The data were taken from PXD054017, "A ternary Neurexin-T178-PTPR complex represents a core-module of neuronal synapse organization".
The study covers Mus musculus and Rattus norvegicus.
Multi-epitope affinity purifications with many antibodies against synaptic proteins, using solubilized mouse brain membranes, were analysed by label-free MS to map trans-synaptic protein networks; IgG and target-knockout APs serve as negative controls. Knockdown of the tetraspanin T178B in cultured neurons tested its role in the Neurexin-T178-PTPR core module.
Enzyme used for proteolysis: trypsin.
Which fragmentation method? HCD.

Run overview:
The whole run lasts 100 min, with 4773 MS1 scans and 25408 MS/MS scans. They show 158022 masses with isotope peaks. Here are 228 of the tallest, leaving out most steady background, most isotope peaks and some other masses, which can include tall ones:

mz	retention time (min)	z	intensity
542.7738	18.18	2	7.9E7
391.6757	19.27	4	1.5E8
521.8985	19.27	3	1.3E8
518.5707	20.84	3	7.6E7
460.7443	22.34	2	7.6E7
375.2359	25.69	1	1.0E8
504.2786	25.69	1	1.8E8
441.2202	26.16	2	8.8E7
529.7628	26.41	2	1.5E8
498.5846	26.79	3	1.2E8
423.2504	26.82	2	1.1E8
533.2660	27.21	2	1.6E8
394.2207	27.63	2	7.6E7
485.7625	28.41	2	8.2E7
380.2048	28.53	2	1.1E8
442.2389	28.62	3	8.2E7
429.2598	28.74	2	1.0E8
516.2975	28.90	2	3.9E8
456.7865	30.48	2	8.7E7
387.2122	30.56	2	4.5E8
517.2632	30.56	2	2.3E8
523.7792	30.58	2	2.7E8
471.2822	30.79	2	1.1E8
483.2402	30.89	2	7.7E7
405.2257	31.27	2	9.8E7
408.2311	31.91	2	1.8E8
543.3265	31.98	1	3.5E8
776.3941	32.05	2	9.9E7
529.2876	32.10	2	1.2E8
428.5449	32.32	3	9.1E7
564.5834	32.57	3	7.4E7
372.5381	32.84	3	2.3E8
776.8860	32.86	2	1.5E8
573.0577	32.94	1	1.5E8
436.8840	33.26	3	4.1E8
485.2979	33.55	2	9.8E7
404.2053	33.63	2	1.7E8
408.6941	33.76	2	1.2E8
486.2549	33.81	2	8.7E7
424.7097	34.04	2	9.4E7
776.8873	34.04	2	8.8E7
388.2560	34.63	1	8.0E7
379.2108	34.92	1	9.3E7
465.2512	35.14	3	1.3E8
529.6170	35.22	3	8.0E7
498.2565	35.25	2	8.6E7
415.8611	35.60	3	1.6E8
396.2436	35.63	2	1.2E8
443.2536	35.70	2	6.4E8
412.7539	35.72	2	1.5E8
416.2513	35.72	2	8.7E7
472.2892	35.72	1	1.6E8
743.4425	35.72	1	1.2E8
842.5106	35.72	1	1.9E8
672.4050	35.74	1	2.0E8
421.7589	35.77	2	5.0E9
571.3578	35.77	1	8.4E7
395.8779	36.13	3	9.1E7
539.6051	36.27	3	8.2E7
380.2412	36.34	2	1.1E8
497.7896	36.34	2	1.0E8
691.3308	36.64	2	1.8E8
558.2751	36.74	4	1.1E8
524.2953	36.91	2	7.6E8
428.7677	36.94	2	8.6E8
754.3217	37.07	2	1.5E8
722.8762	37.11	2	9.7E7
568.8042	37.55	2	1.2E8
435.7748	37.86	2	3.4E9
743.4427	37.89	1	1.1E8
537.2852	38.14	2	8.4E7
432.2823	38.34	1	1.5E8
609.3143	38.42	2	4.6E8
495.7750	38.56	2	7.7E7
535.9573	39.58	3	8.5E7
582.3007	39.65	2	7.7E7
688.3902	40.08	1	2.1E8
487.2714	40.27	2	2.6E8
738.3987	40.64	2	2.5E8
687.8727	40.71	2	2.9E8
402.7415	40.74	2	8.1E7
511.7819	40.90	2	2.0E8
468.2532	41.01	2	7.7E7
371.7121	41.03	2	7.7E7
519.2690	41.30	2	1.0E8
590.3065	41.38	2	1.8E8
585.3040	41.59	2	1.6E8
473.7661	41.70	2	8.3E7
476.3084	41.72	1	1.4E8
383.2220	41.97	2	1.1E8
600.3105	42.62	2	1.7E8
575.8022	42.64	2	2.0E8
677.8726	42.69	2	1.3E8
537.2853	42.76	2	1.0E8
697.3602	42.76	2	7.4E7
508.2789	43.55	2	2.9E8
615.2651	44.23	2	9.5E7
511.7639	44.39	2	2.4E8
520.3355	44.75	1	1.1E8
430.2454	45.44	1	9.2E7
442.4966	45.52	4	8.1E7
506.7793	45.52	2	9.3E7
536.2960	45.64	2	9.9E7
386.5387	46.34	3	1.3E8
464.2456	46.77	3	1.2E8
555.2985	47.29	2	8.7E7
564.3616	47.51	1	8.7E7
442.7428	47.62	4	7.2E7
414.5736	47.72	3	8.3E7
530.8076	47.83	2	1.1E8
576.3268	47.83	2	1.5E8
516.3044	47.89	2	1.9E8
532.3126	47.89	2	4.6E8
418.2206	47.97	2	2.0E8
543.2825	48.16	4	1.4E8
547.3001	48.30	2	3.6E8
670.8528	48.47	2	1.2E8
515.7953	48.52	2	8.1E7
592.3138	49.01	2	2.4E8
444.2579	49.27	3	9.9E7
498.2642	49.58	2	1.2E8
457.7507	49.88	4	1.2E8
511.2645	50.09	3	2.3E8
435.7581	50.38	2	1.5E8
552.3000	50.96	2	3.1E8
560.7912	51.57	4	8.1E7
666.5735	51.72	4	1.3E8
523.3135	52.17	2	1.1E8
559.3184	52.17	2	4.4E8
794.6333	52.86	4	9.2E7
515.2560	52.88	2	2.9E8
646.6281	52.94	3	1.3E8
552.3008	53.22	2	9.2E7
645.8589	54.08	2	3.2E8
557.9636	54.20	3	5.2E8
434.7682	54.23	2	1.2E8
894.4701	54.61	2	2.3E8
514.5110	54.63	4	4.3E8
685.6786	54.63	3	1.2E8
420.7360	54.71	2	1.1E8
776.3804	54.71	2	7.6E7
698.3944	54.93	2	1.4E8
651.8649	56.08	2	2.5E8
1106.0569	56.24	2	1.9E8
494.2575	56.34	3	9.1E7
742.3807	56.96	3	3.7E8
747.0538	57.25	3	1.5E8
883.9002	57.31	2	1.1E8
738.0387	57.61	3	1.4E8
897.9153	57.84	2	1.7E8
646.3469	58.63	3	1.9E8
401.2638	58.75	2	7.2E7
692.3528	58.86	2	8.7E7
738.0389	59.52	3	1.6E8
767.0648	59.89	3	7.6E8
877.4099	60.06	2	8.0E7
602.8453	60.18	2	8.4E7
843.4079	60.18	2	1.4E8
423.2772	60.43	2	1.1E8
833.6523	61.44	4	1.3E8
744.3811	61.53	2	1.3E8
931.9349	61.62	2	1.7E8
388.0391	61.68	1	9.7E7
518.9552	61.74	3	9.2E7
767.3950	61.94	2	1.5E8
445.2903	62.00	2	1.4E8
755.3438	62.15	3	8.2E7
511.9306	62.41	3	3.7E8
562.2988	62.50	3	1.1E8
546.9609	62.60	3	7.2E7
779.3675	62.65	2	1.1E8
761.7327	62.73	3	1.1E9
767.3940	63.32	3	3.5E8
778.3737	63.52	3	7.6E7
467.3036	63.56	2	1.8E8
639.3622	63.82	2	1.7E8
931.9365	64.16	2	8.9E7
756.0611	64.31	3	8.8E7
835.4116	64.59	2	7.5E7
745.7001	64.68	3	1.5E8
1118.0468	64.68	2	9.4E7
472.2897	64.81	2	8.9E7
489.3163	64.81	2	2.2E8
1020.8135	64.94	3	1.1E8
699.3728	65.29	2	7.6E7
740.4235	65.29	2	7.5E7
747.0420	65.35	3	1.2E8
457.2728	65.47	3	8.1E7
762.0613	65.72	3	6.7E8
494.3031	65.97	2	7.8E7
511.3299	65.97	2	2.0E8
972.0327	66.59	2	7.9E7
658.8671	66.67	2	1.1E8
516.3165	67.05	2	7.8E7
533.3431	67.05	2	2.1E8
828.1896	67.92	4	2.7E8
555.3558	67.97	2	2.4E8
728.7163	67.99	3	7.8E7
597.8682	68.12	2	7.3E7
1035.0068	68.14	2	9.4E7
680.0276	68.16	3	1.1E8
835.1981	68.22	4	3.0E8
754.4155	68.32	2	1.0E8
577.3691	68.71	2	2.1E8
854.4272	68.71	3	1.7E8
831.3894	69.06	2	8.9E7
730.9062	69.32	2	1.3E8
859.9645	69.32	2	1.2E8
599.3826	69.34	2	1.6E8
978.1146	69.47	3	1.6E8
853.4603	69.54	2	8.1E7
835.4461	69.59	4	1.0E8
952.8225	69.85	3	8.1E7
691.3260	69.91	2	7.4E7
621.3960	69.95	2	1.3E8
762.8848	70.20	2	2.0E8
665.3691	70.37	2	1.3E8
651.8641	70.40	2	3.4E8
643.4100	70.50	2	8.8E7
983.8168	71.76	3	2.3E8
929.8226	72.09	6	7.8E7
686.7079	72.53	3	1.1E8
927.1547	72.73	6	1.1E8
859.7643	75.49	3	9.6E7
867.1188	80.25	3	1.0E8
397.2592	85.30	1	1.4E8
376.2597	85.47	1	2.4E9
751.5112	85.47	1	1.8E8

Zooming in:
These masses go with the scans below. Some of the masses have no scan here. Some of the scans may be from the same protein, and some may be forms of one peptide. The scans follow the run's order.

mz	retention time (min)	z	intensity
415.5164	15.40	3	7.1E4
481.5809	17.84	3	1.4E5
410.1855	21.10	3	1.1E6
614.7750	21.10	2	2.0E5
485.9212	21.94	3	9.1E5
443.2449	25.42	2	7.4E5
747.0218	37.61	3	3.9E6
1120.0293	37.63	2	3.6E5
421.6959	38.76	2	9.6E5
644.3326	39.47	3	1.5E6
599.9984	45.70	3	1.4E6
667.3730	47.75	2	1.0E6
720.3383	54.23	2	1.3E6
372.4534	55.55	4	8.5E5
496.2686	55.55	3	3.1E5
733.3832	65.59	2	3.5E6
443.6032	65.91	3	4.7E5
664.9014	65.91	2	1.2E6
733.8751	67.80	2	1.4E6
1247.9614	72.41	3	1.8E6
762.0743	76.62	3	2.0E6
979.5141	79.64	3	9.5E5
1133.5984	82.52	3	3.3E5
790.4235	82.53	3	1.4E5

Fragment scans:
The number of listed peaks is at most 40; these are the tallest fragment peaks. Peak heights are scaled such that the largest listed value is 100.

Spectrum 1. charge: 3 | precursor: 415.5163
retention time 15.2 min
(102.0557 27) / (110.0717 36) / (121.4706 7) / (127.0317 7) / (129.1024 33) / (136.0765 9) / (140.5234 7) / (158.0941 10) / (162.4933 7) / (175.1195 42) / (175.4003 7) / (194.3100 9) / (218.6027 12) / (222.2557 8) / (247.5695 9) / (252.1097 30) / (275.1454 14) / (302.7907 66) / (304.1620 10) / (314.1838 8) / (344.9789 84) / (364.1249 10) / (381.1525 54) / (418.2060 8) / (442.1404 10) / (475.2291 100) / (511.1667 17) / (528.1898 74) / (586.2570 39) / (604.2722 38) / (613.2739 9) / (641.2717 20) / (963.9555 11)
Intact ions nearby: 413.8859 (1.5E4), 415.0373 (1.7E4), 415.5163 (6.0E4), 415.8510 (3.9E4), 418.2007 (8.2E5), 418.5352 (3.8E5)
Peak identities: 175.12 = y1+ +R, 304.16 = y2+ +E, 418.21 = y3+ +N, 475.23 = y4+ +G, 604.27 = y5+ +E, 252.11 = b2+ +NH, 381.15 = b3+ +E, 528.19 = b4+ +M(ox), 641.27 = b5+ +L, 158.09 = y1-NH3+, 586.26 = y5-H2O+, 364.12 = b3-NH3+, 511.17 = b4-NH3+, 613.27 = a5+, 102.06 = immonium E, 110.07 = immonium H
Top candidate: NHEM(ox)LEGNER 0.99
Source protein: Glutamate receptor 2 (Gria2, P19491, Rattus norvegicus)

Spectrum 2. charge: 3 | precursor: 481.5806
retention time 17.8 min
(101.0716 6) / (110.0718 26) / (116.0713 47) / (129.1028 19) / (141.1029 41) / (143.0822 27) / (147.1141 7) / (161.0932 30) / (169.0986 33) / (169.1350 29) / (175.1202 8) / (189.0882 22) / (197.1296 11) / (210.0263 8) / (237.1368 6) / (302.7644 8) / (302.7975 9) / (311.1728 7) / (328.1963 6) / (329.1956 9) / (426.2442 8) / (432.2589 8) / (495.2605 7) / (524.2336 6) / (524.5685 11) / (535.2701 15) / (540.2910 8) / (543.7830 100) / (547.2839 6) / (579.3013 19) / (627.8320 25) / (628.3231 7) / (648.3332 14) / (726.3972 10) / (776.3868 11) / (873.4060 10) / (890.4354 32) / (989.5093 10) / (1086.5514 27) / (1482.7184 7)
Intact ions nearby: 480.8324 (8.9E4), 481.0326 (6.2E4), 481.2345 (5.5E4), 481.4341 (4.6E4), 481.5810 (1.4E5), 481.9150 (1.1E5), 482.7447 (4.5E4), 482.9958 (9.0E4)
Peak identities: 147.11 = y1+ +K, 432.26 = y3+ +RE, 547.28 = y4+ +D, 648.33 = y5+ +T, 776.39 = y6+ +Q, 890.44 = y7+ +N, 989.51 = y8+ +V, 495.26 = y8++, 1086.55 = y9+ +P, 543.78 = y9++, 579.30 = y10++ +A, 627.83 = y11++ +P, 189.09 = b2+ +ST, 129.10 = y1-H2O+, 873.41 = y7-NH3+, 535.27 = y9-NH3++, 161.09 = a2+, 141.10 = int. PA-CO, 169.10 = int. PA, 169.14 = int. PV-CO, 197.13 = int. PV, 311.17 = int. PVN, 101.07 = immonium Q
Top candidate: STPAPVNQTDREK 0.99
Source protein: Neuron navigator 1 (Nav1, Q8CH77, Mus musculus)

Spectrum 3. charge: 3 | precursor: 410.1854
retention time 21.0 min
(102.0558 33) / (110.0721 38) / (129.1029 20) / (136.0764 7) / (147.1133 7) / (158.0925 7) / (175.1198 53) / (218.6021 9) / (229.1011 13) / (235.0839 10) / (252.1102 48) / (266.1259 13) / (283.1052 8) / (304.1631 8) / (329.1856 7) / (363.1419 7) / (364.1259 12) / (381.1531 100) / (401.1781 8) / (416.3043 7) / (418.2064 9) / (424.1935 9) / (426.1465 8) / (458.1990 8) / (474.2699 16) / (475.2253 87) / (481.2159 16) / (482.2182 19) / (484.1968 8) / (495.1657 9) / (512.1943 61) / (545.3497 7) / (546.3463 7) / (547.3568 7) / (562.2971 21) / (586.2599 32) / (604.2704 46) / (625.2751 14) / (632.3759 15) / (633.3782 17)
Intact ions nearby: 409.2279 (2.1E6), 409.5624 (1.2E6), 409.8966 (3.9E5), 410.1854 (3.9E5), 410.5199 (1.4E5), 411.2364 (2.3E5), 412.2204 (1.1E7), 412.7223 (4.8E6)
Relative to scan 1, this peptide measures about 15.99 Da lighter. The peaks in common include scan 1's b2+, b3+, y1+, y2+, y3+, y4+ and y5+. Moved by the same mass: that scan's b4+ to 512.19, b5+ to 625.28.
Peak identities: 175.12 = y1+ +R, 304.16 = y2+ +E, 418.21 = y3+ +N, 475.23 = y4+ +G, 604.27 = y5+ +E, 252.11 = b2+ +NH, 381.15 = b3+ +E, 512.19 = b4+ +M, 625.28 = b5+ +L, 158.09 = y1-NH3+, 401.18 = y3-NH3+, 458.20 = y4-NH3+, 586.26 = y5-H2O+, 235.08 = b2-NH3+, 363.14 = b3-H2O+, 364.13 = b3-NH3+, 495.17 = b4-NH3+, 484.20 = a4+, 102.06 = immonium E, 110.07 = immonium H
Top candidate: NHEMLEGNER 0.99
Source protein: Glutamate receptor 2 (Gria2, P19491, Rattus norvegicus)

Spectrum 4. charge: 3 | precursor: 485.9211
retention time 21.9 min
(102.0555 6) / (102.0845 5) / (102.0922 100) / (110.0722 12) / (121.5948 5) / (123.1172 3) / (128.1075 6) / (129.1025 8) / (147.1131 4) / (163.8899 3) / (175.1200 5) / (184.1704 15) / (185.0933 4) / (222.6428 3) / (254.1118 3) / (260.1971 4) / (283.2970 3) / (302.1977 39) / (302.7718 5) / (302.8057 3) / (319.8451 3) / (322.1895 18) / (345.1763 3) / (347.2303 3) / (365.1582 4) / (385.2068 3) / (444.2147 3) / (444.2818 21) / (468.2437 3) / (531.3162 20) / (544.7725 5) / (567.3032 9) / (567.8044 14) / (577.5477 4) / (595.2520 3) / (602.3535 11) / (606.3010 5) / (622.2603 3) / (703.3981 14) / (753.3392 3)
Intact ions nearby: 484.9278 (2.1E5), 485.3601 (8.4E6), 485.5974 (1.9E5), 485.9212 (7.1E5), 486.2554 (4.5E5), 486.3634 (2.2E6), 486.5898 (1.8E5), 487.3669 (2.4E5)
Peak identities: 147.11 = y1+ +K, 260.20 = y2+ +I, 347.23 = y3+ +S, 444.28 = y4+ +P, 222.64 = y4++, 531.32 = y5+ +S, 602.35 = y6+ +A, 703.40 = y7+ +T, 753.34 = b7+, 129.10 = y1-H2O+, 606.30 = b6-H2O+, 385.21 = int. SPSI, 102.06 = immonium E, 110.07 = immonium H
Top candidate: LQHGSTETASPSIK 0.99
Source protein: Neuron navigator 1 (Nav1, Q8CH77, Mus musculus)

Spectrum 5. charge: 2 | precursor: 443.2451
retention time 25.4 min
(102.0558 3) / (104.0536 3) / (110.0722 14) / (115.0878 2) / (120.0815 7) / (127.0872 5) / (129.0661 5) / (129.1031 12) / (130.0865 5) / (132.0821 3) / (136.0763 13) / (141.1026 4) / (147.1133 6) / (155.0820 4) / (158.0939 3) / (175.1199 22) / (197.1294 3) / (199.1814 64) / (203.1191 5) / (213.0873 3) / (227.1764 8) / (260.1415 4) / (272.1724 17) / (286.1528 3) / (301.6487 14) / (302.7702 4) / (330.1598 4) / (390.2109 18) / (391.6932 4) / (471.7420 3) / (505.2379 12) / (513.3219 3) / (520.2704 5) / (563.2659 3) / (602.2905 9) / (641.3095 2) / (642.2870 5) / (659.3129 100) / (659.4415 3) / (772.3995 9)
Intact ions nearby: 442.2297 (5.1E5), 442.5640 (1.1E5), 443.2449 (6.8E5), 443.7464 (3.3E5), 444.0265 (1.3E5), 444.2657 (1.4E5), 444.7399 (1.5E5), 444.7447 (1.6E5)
Peak identities: 175.12 = y1+ +R, 390.21 = y3+ +SQ, 505.24 = y4+ +D, 602.29 = y5+ +P, 301.65 = y5++, 659.31 = y6+ +G, 330.16 = y6++, 772.40 = y7+ +I, 227.18 = b2+ +LI, 158.09 = y1-NH3+, 286.15 = y2-NH3+, 642.29 = y6-NH3+, 199.18 = a2+, 127.09 = int. GP-CO, 155.08 = int. GP, 213.09 = int. PD
Top candidate: LIGPDSQR 0.99
Source protein: Small ribosomal subunit protein mS39 (Ptcd3, A0A8I6ANU2, Rattus norvegicus)

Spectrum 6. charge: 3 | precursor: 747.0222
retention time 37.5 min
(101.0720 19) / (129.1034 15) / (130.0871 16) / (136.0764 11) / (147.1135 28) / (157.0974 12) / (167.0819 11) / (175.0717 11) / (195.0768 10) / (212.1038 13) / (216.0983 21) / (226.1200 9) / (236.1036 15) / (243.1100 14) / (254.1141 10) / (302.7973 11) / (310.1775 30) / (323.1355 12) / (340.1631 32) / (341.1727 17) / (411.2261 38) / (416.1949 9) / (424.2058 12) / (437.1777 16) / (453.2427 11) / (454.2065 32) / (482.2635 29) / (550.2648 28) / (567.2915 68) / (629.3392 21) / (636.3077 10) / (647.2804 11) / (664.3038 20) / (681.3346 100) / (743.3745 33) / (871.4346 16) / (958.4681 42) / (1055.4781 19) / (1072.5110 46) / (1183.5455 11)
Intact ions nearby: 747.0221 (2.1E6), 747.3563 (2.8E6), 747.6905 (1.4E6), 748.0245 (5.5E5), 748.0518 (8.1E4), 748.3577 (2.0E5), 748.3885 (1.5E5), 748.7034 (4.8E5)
Peak identities: 147.11 = y1+ +K, 310.18 = y2+ +Y, 411.23 = y3+ +T, 482.26 = y4+ +A, 743.37 = y6+ +NF, 871.43 = y7+ +Q, 958.47 = y8+ +S, 1072.51 = y9+ +N, 212.10 = b2+ +NP, 340.16 = b3+ +Q, 454.21 = b4+ +N, 567.29 = b5+ +I, 681.33 = b6+ +N, 129.10 = y1-H2O+, 130.09 = y1-NH3+, 1055.48 = y9-NH3+, 1183.55 = y10-NH3+, 195.08 = b2-NH3+, 323.14 = b3-NH3+, 437.18 = b4-NH3+, 550.26 = b5-NH3+, 664.30 = b6-NH3+, 175.07 = int. SS, 216.10 = int. SQ, 226.12 = int. PQ, 243.11 = int. QN, 101.07 = immonium Q, 136.08 = immonium Y
Top candidate: NPQNINPSSSQNSQNFATYK 0.99
Source protein: Glutamate receptor 2 (Gria2, P19491, Rattus norvegicus)

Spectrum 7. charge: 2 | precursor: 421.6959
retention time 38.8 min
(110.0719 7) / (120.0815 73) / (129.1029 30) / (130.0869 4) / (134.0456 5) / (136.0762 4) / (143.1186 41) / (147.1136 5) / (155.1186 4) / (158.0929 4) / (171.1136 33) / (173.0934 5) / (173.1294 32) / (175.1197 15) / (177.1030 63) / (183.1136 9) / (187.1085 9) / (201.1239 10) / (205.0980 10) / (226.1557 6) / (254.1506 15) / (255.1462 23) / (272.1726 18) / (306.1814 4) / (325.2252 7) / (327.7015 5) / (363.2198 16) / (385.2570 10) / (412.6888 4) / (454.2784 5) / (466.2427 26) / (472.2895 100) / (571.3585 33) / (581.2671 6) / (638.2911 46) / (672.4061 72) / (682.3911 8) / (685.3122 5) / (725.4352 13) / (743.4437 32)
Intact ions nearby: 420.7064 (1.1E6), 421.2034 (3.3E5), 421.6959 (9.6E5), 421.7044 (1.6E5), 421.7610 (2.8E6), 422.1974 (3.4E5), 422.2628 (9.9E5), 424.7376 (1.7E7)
Peak identities: 175.12 = y1+ +R, 466.24 = y4+ +SFG, 581.27 = y5+ +D, 638.29 = y6+ +G, 205.10 = b2+ +GF, 158.09 = y1-NH3+, 177.10 = a2+, 412.69 = parent-H2O++, 120.08 = immonium F
Top candidate: GFGDSFGR 0.99
Source protein: Myelin expression factor 2 (Myef2, A0A0G2K402, Rattus norvegicus)
Probably co-isolated: VATVSLPR/2 at m/z 421.76, with 171.11 = b2+, 272.17 = y2+, 385.26 = y3+, 472.29 = y4+, 571.36 = y5+, 672.41 = y6+, 743.44 = y7+

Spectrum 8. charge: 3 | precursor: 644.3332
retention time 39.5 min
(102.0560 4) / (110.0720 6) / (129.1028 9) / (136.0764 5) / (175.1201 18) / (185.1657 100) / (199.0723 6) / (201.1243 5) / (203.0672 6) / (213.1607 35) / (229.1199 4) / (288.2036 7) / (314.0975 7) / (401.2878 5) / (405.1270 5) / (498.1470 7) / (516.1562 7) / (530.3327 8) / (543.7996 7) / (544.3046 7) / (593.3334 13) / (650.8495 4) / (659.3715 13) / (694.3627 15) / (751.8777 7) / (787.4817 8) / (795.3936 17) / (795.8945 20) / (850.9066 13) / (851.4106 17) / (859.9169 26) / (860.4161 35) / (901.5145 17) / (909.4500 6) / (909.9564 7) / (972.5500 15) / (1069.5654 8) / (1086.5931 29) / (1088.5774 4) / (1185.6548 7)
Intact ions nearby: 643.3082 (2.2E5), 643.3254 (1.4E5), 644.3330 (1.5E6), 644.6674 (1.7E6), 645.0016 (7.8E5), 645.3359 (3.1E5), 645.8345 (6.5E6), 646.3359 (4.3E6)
Peak identities: 175.12 = y1+ +R, 288.20 = y2+ +L, 401.29 = y3+ +L, 530.33 = y4+ +E, 659.37 = y5+ +E, 901.51 = y7+ +NK, 972.55 = y8+ +A, 1086.59 = y9+ +N, 543.80 = y9++, 1185.65 = y10+ +V, 593.33 = y10++, 650.85 = y11++ +D, 694.36 = y12++ +S, 751.88 = y13++ +D, 795.39 = y14++ +S, 859.92 = y15++ +E, 909.45 = y16++ +V, 213.16 = b2+ +LV, 1069.57 = y9-NH3+, 850.91 = y15-H2O++, 851.41 = y15-NH3++, 185.17 = a2+, 201.12 = int. VE-CO, 203.07 = int. SD, 229.12 = int. VE, 405.13 = int. SDSD, 102.06 = immonium E, 544.30 = y9++ iso1, 795.89 = y14++ iso1, 860.42 = y15++ iso1, 909.96 = y16++ iso1
Top candidate: LVESDSDVNANKEELLR 0.99
Source protein: Neuron navigator 1 (Nav1, Q8CH77, Mus musculus)

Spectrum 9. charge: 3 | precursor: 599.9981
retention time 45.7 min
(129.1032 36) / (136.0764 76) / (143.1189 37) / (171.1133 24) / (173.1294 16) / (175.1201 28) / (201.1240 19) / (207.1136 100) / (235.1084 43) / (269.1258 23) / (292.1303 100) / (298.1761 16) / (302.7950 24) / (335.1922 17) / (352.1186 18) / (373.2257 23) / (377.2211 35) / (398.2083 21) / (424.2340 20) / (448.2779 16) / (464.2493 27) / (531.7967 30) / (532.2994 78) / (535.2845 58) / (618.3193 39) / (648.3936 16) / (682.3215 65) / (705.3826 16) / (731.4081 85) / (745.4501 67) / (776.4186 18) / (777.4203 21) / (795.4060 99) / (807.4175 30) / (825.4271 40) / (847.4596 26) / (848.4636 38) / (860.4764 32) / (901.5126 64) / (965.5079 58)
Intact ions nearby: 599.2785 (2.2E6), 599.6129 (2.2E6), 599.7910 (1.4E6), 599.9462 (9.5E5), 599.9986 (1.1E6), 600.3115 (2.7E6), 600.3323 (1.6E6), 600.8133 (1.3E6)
Peak identities: 335.19 = y3+ +STK, 448.28 = y4+ +L, 648.39 = y6+ +SL, 745.45 = y7+ +P, 373.23 = y7++, 860.48 = y8+ +D, 825.43 = b9+, 129.10 = y1-H2O+, 807.42 = b9-H2O+
Top candidate: GGPRPVSSSIDPSLLSTK 0.90
Source protein: Neuron navigator 1 (Nav1, Q8CH77, Mus musculus)
Probably co-isolated: AYGILM(ox)ATTSR/2 at m/z 600.31, with 175.12 = y1+, 235.11 = b2+, 292.13 = b3+, 464.25 = y4+, 535.28 = y5+, 682.32 = y6+, 795.41 = y7+, 965.51 = y9+

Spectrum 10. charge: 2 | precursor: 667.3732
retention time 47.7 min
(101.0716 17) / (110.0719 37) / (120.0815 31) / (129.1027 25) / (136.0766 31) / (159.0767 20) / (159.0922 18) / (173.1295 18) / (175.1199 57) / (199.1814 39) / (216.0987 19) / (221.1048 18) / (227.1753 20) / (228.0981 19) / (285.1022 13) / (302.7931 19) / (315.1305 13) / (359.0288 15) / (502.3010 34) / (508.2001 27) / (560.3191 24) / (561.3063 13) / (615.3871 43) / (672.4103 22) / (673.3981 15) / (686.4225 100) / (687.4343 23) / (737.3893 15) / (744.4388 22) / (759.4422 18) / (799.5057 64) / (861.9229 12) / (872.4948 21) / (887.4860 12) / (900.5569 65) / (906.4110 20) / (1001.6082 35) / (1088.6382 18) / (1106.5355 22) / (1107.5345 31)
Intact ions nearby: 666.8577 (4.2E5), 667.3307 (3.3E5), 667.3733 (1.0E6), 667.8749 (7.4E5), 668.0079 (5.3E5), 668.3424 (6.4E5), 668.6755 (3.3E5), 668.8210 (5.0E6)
Peak identities: 175.12 = y1+ +R, 502.30 = y4+ +EVV, 615.39 = y5+ +I, 686.42 = y6+ +A, 799.51 = y7+ +L, 900.56 = y8+ +T, 1001.61 = y9+ +T, 1088.64 = y10+ +S, 159.08 = b2+ +AS, 228.10 = b3-H2O+, 315.13 = b4-H2O+
Top candidate: ASSSTTLAIEVVR 0.99
Source protein: Small ribosomal subunit protein mS39 (Ptcd3, A0A8I6ANU2, Rattus norvegicus)
Probably co-isolated: M(ox)HTTFEHDIQALGTQVR/3 at m/z 667.33, with 285.10 = b2+, 560.32 = y5+, 673.40 = y6+, 744.44 = y7+, 872.49 = y8+

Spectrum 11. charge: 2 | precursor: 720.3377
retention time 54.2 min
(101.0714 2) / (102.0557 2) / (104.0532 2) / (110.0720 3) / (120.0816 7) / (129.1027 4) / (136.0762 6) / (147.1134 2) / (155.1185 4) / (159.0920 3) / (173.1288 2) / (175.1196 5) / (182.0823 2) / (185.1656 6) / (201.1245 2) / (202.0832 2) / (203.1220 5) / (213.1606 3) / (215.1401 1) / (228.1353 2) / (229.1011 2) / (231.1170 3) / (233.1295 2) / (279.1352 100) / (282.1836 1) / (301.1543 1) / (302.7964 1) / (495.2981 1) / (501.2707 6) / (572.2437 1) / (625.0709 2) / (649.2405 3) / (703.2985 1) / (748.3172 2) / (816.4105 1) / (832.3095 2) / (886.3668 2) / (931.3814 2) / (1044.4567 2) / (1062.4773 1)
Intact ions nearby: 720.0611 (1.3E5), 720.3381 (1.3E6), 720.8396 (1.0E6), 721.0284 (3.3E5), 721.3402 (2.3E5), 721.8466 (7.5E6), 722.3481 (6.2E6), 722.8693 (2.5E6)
Peak identities: 147.11 = y1+ +K, 501.27 = y4+ +PEQ, 816.41 = y7+ +TVD, 231.12 = b2+ +VM, 129.10 = y1-H2O+, 203.12 = a2+, 101.07 = immonium Q, 102.06 = immonium E, 104.05 = immonium M, 120.08 = immonium F
Top candidate: VMMDFTVDPEQK 0.90
Source protein: Small ribosomal subunit protein mS39 (Ptcd3, A0A8I6ANU2, Rattus norvegicus)

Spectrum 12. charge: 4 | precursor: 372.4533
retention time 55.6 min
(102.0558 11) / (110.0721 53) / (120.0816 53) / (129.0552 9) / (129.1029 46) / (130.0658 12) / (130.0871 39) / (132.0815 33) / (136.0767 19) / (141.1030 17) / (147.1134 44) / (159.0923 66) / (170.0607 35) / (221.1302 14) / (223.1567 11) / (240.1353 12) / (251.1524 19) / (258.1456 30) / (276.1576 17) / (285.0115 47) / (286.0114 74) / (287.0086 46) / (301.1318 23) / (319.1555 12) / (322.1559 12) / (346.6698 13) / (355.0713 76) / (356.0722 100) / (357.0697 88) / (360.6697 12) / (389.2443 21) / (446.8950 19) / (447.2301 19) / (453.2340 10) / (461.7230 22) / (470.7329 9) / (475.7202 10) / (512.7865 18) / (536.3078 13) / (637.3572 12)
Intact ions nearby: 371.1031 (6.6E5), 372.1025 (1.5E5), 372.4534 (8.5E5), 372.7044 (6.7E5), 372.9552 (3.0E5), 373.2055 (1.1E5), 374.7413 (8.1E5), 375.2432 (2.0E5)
Peak identities: 147.11 = y1+ +K, 276.16 = y2+ +E, 389.24 = y3+ +L, 536.31 = y4+ +F, 637.36 = y5+ +T, 512.79 = y8++ +HLH, 129.10 = y1-H2O+, 130.09 = y1-NH3+, 258.15 = y2-H2O+, 130.07 = y2-NH3++, 102.06 = immonium E, 110.07 = immonium H, 120.08 = immonium F, 136.08 = immonium Y, 159.09 = immonium W
Top candidate: LWYHLHTFLEK 0.99
Source protein: Neuron navigator 1 (Nav1, Q8CH77, Mus musculus)

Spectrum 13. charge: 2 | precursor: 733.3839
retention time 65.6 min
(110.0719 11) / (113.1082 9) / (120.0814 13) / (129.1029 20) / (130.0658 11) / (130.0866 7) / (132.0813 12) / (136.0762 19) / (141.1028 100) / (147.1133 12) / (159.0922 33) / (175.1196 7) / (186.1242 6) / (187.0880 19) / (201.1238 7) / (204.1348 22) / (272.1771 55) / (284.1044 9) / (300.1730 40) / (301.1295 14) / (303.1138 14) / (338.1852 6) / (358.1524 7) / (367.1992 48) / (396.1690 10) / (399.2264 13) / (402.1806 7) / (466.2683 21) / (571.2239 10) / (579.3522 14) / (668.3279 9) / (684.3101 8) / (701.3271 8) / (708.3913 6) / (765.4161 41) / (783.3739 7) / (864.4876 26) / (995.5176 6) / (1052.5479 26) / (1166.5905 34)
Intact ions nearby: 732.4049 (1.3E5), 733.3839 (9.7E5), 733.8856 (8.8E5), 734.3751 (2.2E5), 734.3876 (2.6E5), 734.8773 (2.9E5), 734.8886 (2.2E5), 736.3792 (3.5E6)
Peak identities: 147.11 = y1+ +K, 204.13 = y2+ +G, 367.20 = y3+ +Y, 466.27 = y4+ +V, 579.35 = y5+ +L, 708.39 = y6+ +E, 765.42 = y7+ +G, 864.49 = y8+ +V, 995.52 = y9+ +M, 1052.55 = y10+ +G, 1166.59 = y11+ +N, 300.17 = b2+ +IW, 129.10 = y1-H2O+, 130.09 = y1-NH3+, 186.12 = y2-H2O+, 668.33 = y12-NH3++, 272.18 = a2+, 301.13 = int. WN, 303.11 = int. NGM, 358.15 = int. WNG, 399.23 = int. VGEL, 402.18 = int. NGMV, 136.08 = immonium Y, 159.09 = immonium W
Top candidate: IWNGMVGELVYGK 0.99
Source protein: Glutamate receptor 2 (Gria2, P19491, Rattus norvegicus) (or a close relative)

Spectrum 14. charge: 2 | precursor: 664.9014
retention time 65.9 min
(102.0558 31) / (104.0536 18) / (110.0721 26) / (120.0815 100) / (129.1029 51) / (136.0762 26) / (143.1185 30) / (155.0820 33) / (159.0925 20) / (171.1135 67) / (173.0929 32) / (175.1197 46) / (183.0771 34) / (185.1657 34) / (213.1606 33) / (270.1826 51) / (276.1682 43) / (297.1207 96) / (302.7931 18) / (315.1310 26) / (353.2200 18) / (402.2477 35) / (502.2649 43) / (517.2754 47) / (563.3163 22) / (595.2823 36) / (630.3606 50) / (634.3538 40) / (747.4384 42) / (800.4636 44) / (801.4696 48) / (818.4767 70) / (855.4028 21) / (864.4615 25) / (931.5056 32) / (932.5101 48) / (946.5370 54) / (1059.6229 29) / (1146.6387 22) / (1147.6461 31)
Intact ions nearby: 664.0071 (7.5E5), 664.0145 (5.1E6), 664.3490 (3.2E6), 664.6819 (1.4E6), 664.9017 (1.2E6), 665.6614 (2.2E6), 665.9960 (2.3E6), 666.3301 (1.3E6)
Peak identities: 175.12 = y1+ +R, 276.17 = y2+ +T, 563.32 = y5+ +STV, 634.35 = y6+ +A, 747.44 = y7+ +L, 818.48 = y8+ +A, 946.54 = y9+ +Q, 1059.62 = y10+ +L, 171.11 = b2+ +VA, 270.18 = b3+ +V, 800.46 = y8-H2O+, 143.12 = a2+
Top candidate: VAVLQALASTVTR 0.99
Source protein: Small ribosomal subunit protein mS39 (Ptcd3, A0A8I6ANU2, Rattus norvegicus)
Probably co-isolated: EANMEGIVTIMGLKPETR/3 at m/z 663.68, with 315.13 = b3+, 502.26 = y4+, 630.36 = y5+, 931.51 = y8+

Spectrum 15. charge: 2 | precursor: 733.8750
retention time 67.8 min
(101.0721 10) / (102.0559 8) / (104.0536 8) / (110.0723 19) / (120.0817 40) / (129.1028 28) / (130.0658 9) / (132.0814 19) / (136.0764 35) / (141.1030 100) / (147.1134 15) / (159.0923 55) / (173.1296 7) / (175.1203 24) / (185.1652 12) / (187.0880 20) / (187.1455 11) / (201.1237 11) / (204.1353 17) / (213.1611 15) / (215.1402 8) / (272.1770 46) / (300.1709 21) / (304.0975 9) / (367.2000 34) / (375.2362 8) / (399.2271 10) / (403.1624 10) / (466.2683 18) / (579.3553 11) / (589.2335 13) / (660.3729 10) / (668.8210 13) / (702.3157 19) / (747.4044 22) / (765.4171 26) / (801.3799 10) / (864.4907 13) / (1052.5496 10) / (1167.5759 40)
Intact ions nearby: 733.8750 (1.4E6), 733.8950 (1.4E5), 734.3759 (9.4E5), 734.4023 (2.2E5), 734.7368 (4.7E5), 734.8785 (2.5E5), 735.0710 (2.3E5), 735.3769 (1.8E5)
Compared with scan 13, the neutral mass is about 0.98 Da heavier. Shared peaks include that scan's y1+, y2+, y3+, y4+, y5+, y7+, y8+ and y10+. Shifted by that mass: that scan's y11+ to 1167.58.
Peak identities: 147.11 = y1+ +K, 204.14 = y2+ +G, 367.20 = y3+ +Y, 466.27 = y4+ +V, 579.36 = y5+ +L, 765.42 = y7+ +GE, 864.49 = y8+ +V, 1052.55 = y10+ +GM, 1167.58 = y11+ +N(deam), 300.17 = b2+ +IW, 129.10 = y1-H2O+, 747.40 = y7-H2O+, 668.82 = y12-NH3++, 272.18 = a2+, 185.17 = int. LV-CO, 213.16 = int. LV, 304.10 = int. N(deam)GM, 399.23 = int. VGEL, 102.06 = immonium E, 104.05 = immonium M, 136.08 = immonium Y, 159.09 = immonium W
Top candidate: IWN(deam)GMVGELVYGK 0.99
Source protein: Glutamate receptor 2 (Gria2, P19491, Rattus norvegicus) (or a close relative)

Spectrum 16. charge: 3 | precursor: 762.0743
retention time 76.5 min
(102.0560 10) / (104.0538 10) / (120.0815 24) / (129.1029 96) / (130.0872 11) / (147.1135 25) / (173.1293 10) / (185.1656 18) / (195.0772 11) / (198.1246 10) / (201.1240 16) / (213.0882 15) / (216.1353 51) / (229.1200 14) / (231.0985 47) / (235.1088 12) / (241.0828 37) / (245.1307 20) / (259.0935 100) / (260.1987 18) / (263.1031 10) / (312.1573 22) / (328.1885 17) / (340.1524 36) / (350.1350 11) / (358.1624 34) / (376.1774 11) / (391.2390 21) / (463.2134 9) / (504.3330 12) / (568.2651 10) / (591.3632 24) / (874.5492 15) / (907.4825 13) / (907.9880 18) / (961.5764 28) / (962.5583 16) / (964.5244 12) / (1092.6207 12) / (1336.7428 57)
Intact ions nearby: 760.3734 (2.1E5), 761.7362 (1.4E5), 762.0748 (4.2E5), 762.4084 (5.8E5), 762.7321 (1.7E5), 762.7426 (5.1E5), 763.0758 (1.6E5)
Peak identities: 147.11 = y1+ +K, 260.20 = y2+ +I, 391.24 = y3+ +M, 874.55 = y8+, 961.58 = y9+ +S, 1092.62 = y10+ +M, 1336.74 = y12+ +PF, 907.48 = y16++, 259.09 = b2+ +EE, 358.16 = b3+ +V, 129.10 = y1-H2O+, 130.09 = y1-NH3+, 241.08 = b2-H2O+, 340.15 = b3-H2O+, 568.27 = b5-H2O+, 102.06 = a1+, 231.10 = a2+, 173.13 = int. SL-CO, 198.12 = int. SK-H2O, 201.12 = int. SL, 216.14 = int. SK, 229.12 = int. EV, 235.11 = int. FS, 245.13 = int. PF, 263.10 = int. DF, 328.19 = int. VID, 350.14 = int. DFS, 104.05 = immonium M, 120.08 = immonium F, 907.99 = y16++ iso1
Top candidate: EEVIDFSKPFMSLGISIMIK 0.99
Source protein: Glutamate receptor 2 (Gria2, P19491, Rattus norvegicus) (or a close relative)

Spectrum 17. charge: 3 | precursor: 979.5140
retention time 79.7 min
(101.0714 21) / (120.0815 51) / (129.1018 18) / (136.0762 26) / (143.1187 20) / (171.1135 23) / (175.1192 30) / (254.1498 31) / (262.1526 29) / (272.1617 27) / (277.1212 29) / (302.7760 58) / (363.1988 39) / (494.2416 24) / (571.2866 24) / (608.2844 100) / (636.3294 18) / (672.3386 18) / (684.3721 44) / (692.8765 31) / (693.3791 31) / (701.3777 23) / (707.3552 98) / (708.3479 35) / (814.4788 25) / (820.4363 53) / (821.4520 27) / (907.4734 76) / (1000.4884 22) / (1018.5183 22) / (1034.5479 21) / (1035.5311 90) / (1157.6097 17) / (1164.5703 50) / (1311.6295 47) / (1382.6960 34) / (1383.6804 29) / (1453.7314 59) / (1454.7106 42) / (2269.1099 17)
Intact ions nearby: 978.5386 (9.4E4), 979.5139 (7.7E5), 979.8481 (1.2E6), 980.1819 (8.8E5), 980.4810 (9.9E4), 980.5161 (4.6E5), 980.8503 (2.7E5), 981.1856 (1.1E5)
Peak identities: 175.12 = y1+ +R, 262.15 = y2+ +S, 363.20 = y3+ +T, 494.24 = y4+ +M, 608.28 = y5+ +N, 707.36 = y6+ +V, 820.44 = y7+ +L, 907.47 = y8+ +S, 1035.53 = y9+ +Q, 1164.57 = y10+ +E, 1311.63 = y11+ +F, 1382.70 = y12+ +A, 1453.73 = y13+ +A, 1018.52 = y19++, 171.11 = b2+ +VA, 272.16 = b3+ +T, 701.38 = b7+, 814.48 = b8+ +L, 1157.61 = b12+, 254.15 = b3-H2O+, 143.12 = a2+, 277.12 = int. FE, 101.07 = immonium Q, 120.08 = immonium F
Top candidate: VATLTSQLSANANLVAAFEQSLVNMTSR 0.99
Source protein: Neuron navigator 1 (Nav1, Q8CH77, Mus musculus)

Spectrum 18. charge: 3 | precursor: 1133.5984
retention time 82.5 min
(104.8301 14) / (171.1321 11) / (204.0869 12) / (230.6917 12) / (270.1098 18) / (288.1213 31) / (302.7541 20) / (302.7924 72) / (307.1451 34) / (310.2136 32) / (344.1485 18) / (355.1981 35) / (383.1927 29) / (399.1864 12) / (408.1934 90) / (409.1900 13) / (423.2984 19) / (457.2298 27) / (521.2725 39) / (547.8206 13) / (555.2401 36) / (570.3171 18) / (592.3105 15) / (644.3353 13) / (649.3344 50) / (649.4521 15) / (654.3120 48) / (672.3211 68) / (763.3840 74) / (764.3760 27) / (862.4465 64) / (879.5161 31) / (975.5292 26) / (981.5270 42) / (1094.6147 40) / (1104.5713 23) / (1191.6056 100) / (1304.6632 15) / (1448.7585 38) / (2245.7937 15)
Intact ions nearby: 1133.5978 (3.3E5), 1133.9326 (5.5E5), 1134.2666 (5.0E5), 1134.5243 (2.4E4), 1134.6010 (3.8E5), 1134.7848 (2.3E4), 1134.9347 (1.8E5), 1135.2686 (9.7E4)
Peak identities: 307.15 = y2+ +C(cam)K, 408.19 = y3+ +T, 521.27 = y4+ +L, 592.31 = y5+ +A, 649.33 = y6+ +G, 763.38 = y7+ +N, 862.45 = y8+ +V, 975.53 = y9+ +L, 1104.57 = y10+ +E, 1191.61 = y11+ +S, 1304.66 = y12+ +I, 1448.76 = y14+ +GS, 288.12 = b3+ +ETG, 672.32 = b7+, 981.53 = b10+ +PLV, 1094.61 = b11+ +I, 644.34 = y12-NH3++, 270.11 = b3-H2O+, 383.19 = b4-H2O+, 555.24 = b6-H2O+, 654.31 = b7-H2O+, 310.21 = int. VPL, 344.15 = int. LDD, 423.30 = int. PLVI, 457.23 = int. LLDD
Top candidate: ETGIGDVPLVILLDDLSEAGSISELVNGALTC(cam)K 0.99
Source protein: Neuron navigator 1 (Nav1, Q8CH77, Mus musculus)

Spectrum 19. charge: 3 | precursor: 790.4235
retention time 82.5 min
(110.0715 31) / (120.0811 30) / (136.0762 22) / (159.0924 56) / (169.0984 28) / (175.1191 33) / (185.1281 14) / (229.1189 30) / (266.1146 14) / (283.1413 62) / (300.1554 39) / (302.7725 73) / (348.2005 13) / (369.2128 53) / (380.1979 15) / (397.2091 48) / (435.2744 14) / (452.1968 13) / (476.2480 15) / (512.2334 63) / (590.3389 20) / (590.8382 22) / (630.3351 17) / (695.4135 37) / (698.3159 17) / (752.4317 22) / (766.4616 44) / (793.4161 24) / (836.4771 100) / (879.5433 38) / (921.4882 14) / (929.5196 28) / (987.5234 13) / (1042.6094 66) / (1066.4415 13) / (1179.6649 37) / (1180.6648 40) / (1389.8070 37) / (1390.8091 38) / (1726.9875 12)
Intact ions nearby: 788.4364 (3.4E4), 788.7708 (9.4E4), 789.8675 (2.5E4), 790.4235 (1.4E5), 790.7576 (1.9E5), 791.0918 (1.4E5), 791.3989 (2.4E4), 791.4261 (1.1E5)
Peak identities: 175.12 = y1+ +R, 435.27 = y3+ +FL, 695.41 = y5+ +FL, 766.46 = y6+ +A, 879.54 = y7+ +I, 1042.61 = y8+ +Y, 1179.66 = y9+ +H, 590.34 = y9++, 1389.81 = y11+ +PL, 752.43 = y12++ +N, 836.48 = y14++ +PA, 929.52 = y15++ +W, 397.21 = b4+, 512.23 = b5+ +D, 698.32 = b6+ +W, 266.11 = b3-H2O+, 369.21 = a4+, 169.10 = int. PA, 185.13 = int. AL, 229.12 = int. LD, 283.14 = int. PAN, 300.16 = int. ALD, 630.34 = int. PANPLH, 110.07 = immonium H, 120.08 = immonium F, 136.08 = immonium Y, 159.09 = immonium W, 590.84 = y9++ iso1, 1180.66 = y9+ iso1, 1390.81 = y11+ iso1
Top candidate: (pyro)-QTALDWPANPLHYIAFLFLR 0.99
Source protein: Small ribosomal subunit protein mS39 (Ptcd3, A0A8I6ANU2, Rattus norvegicus)

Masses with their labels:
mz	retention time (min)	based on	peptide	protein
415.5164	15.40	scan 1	NHEM(ox)LEGNER	Gria2
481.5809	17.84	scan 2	STPAPVNQTDREK	Nav1
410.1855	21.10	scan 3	NHEMLEGNER	Gria2
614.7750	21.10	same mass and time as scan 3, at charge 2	NHEMLEGNER	Gria2
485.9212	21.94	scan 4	LQHGSTETASPSIK	Nav1
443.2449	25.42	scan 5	LIGPDSQR	Ptcd3
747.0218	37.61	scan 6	NPQNINPSSSQNSQNFATYK	Gria2
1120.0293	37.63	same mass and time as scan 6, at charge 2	NPQNINPSSSQNSQNFATYK	Gria2
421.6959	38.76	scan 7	GFGDSFGR	Myef2
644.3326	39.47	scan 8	LVESDSDVNANKEELLR	Nav1
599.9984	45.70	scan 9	GGPRPVSSSIDPSLLSTK	Nav1
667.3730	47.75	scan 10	ASSSTTLAIEVVR	Ptcd3
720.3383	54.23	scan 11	VMMDFTVDPEQK	Ptcd3
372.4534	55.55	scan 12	LWYHLHTFLEK	Nav1
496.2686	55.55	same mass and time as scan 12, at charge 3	LWYHLHTFLEK	Nav1
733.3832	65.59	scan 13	IWNGMVGELVYGK	Gria2 (or a close relative)
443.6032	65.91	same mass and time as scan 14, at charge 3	VAVLQALASTVTR	Ptcd3
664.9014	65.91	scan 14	VAVLQALASTVTR	Ptcd3
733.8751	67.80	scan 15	IWN(deam)GMVGELVYGK	Gria2 (or a close relative)
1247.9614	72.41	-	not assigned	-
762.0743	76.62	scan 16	EEVIDFSKPFMSLGISIMIK	Gria2 (or a close relative)
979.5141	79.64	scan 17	VATLTSQLSANANLVAAFEQSLVNMTSR	Nav1
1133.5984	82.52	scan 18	ETGIGDVPLVILLDDLSEAGSISELVNGALTC(cam)K	Nav1
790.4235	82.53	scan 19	(pyro)-QTALDWPANPLHYIAFLFLR	Ptcd3

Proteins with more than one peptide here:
- Scans 1, 3, 6, 13, 15 and 16: 4 peptides of Glutamate receptor 2 (Gria2, P19491, Rattus norvegicus). These scans cover residues 432-441, 480-492, 507-526 and 851-870 of its 883 residues. 2 of the peptides could also come from a close relative.
- Scans 2, 4, 8, 9, 12, 17 and 18: 7 peptides of Neuron navigator 1 (Nav1, Q8CH77, Mus musculus). These scans cover residues 691-708, 728-740, 1095-1122, 1254-1267, 1613-1645, 1696-1712 and 1720-1730 of its 1875 residues.
- Scans 5, 10, 11, 14 and 19: 5 peptides of Small ribosomal subunit protein mS39 (Ptcd3, A0A8I6ANU2, Rattus norvegicus). These scans cover residues 93-105, 470-477, 589-608, 679-691 and 708-719 of its 747 residues.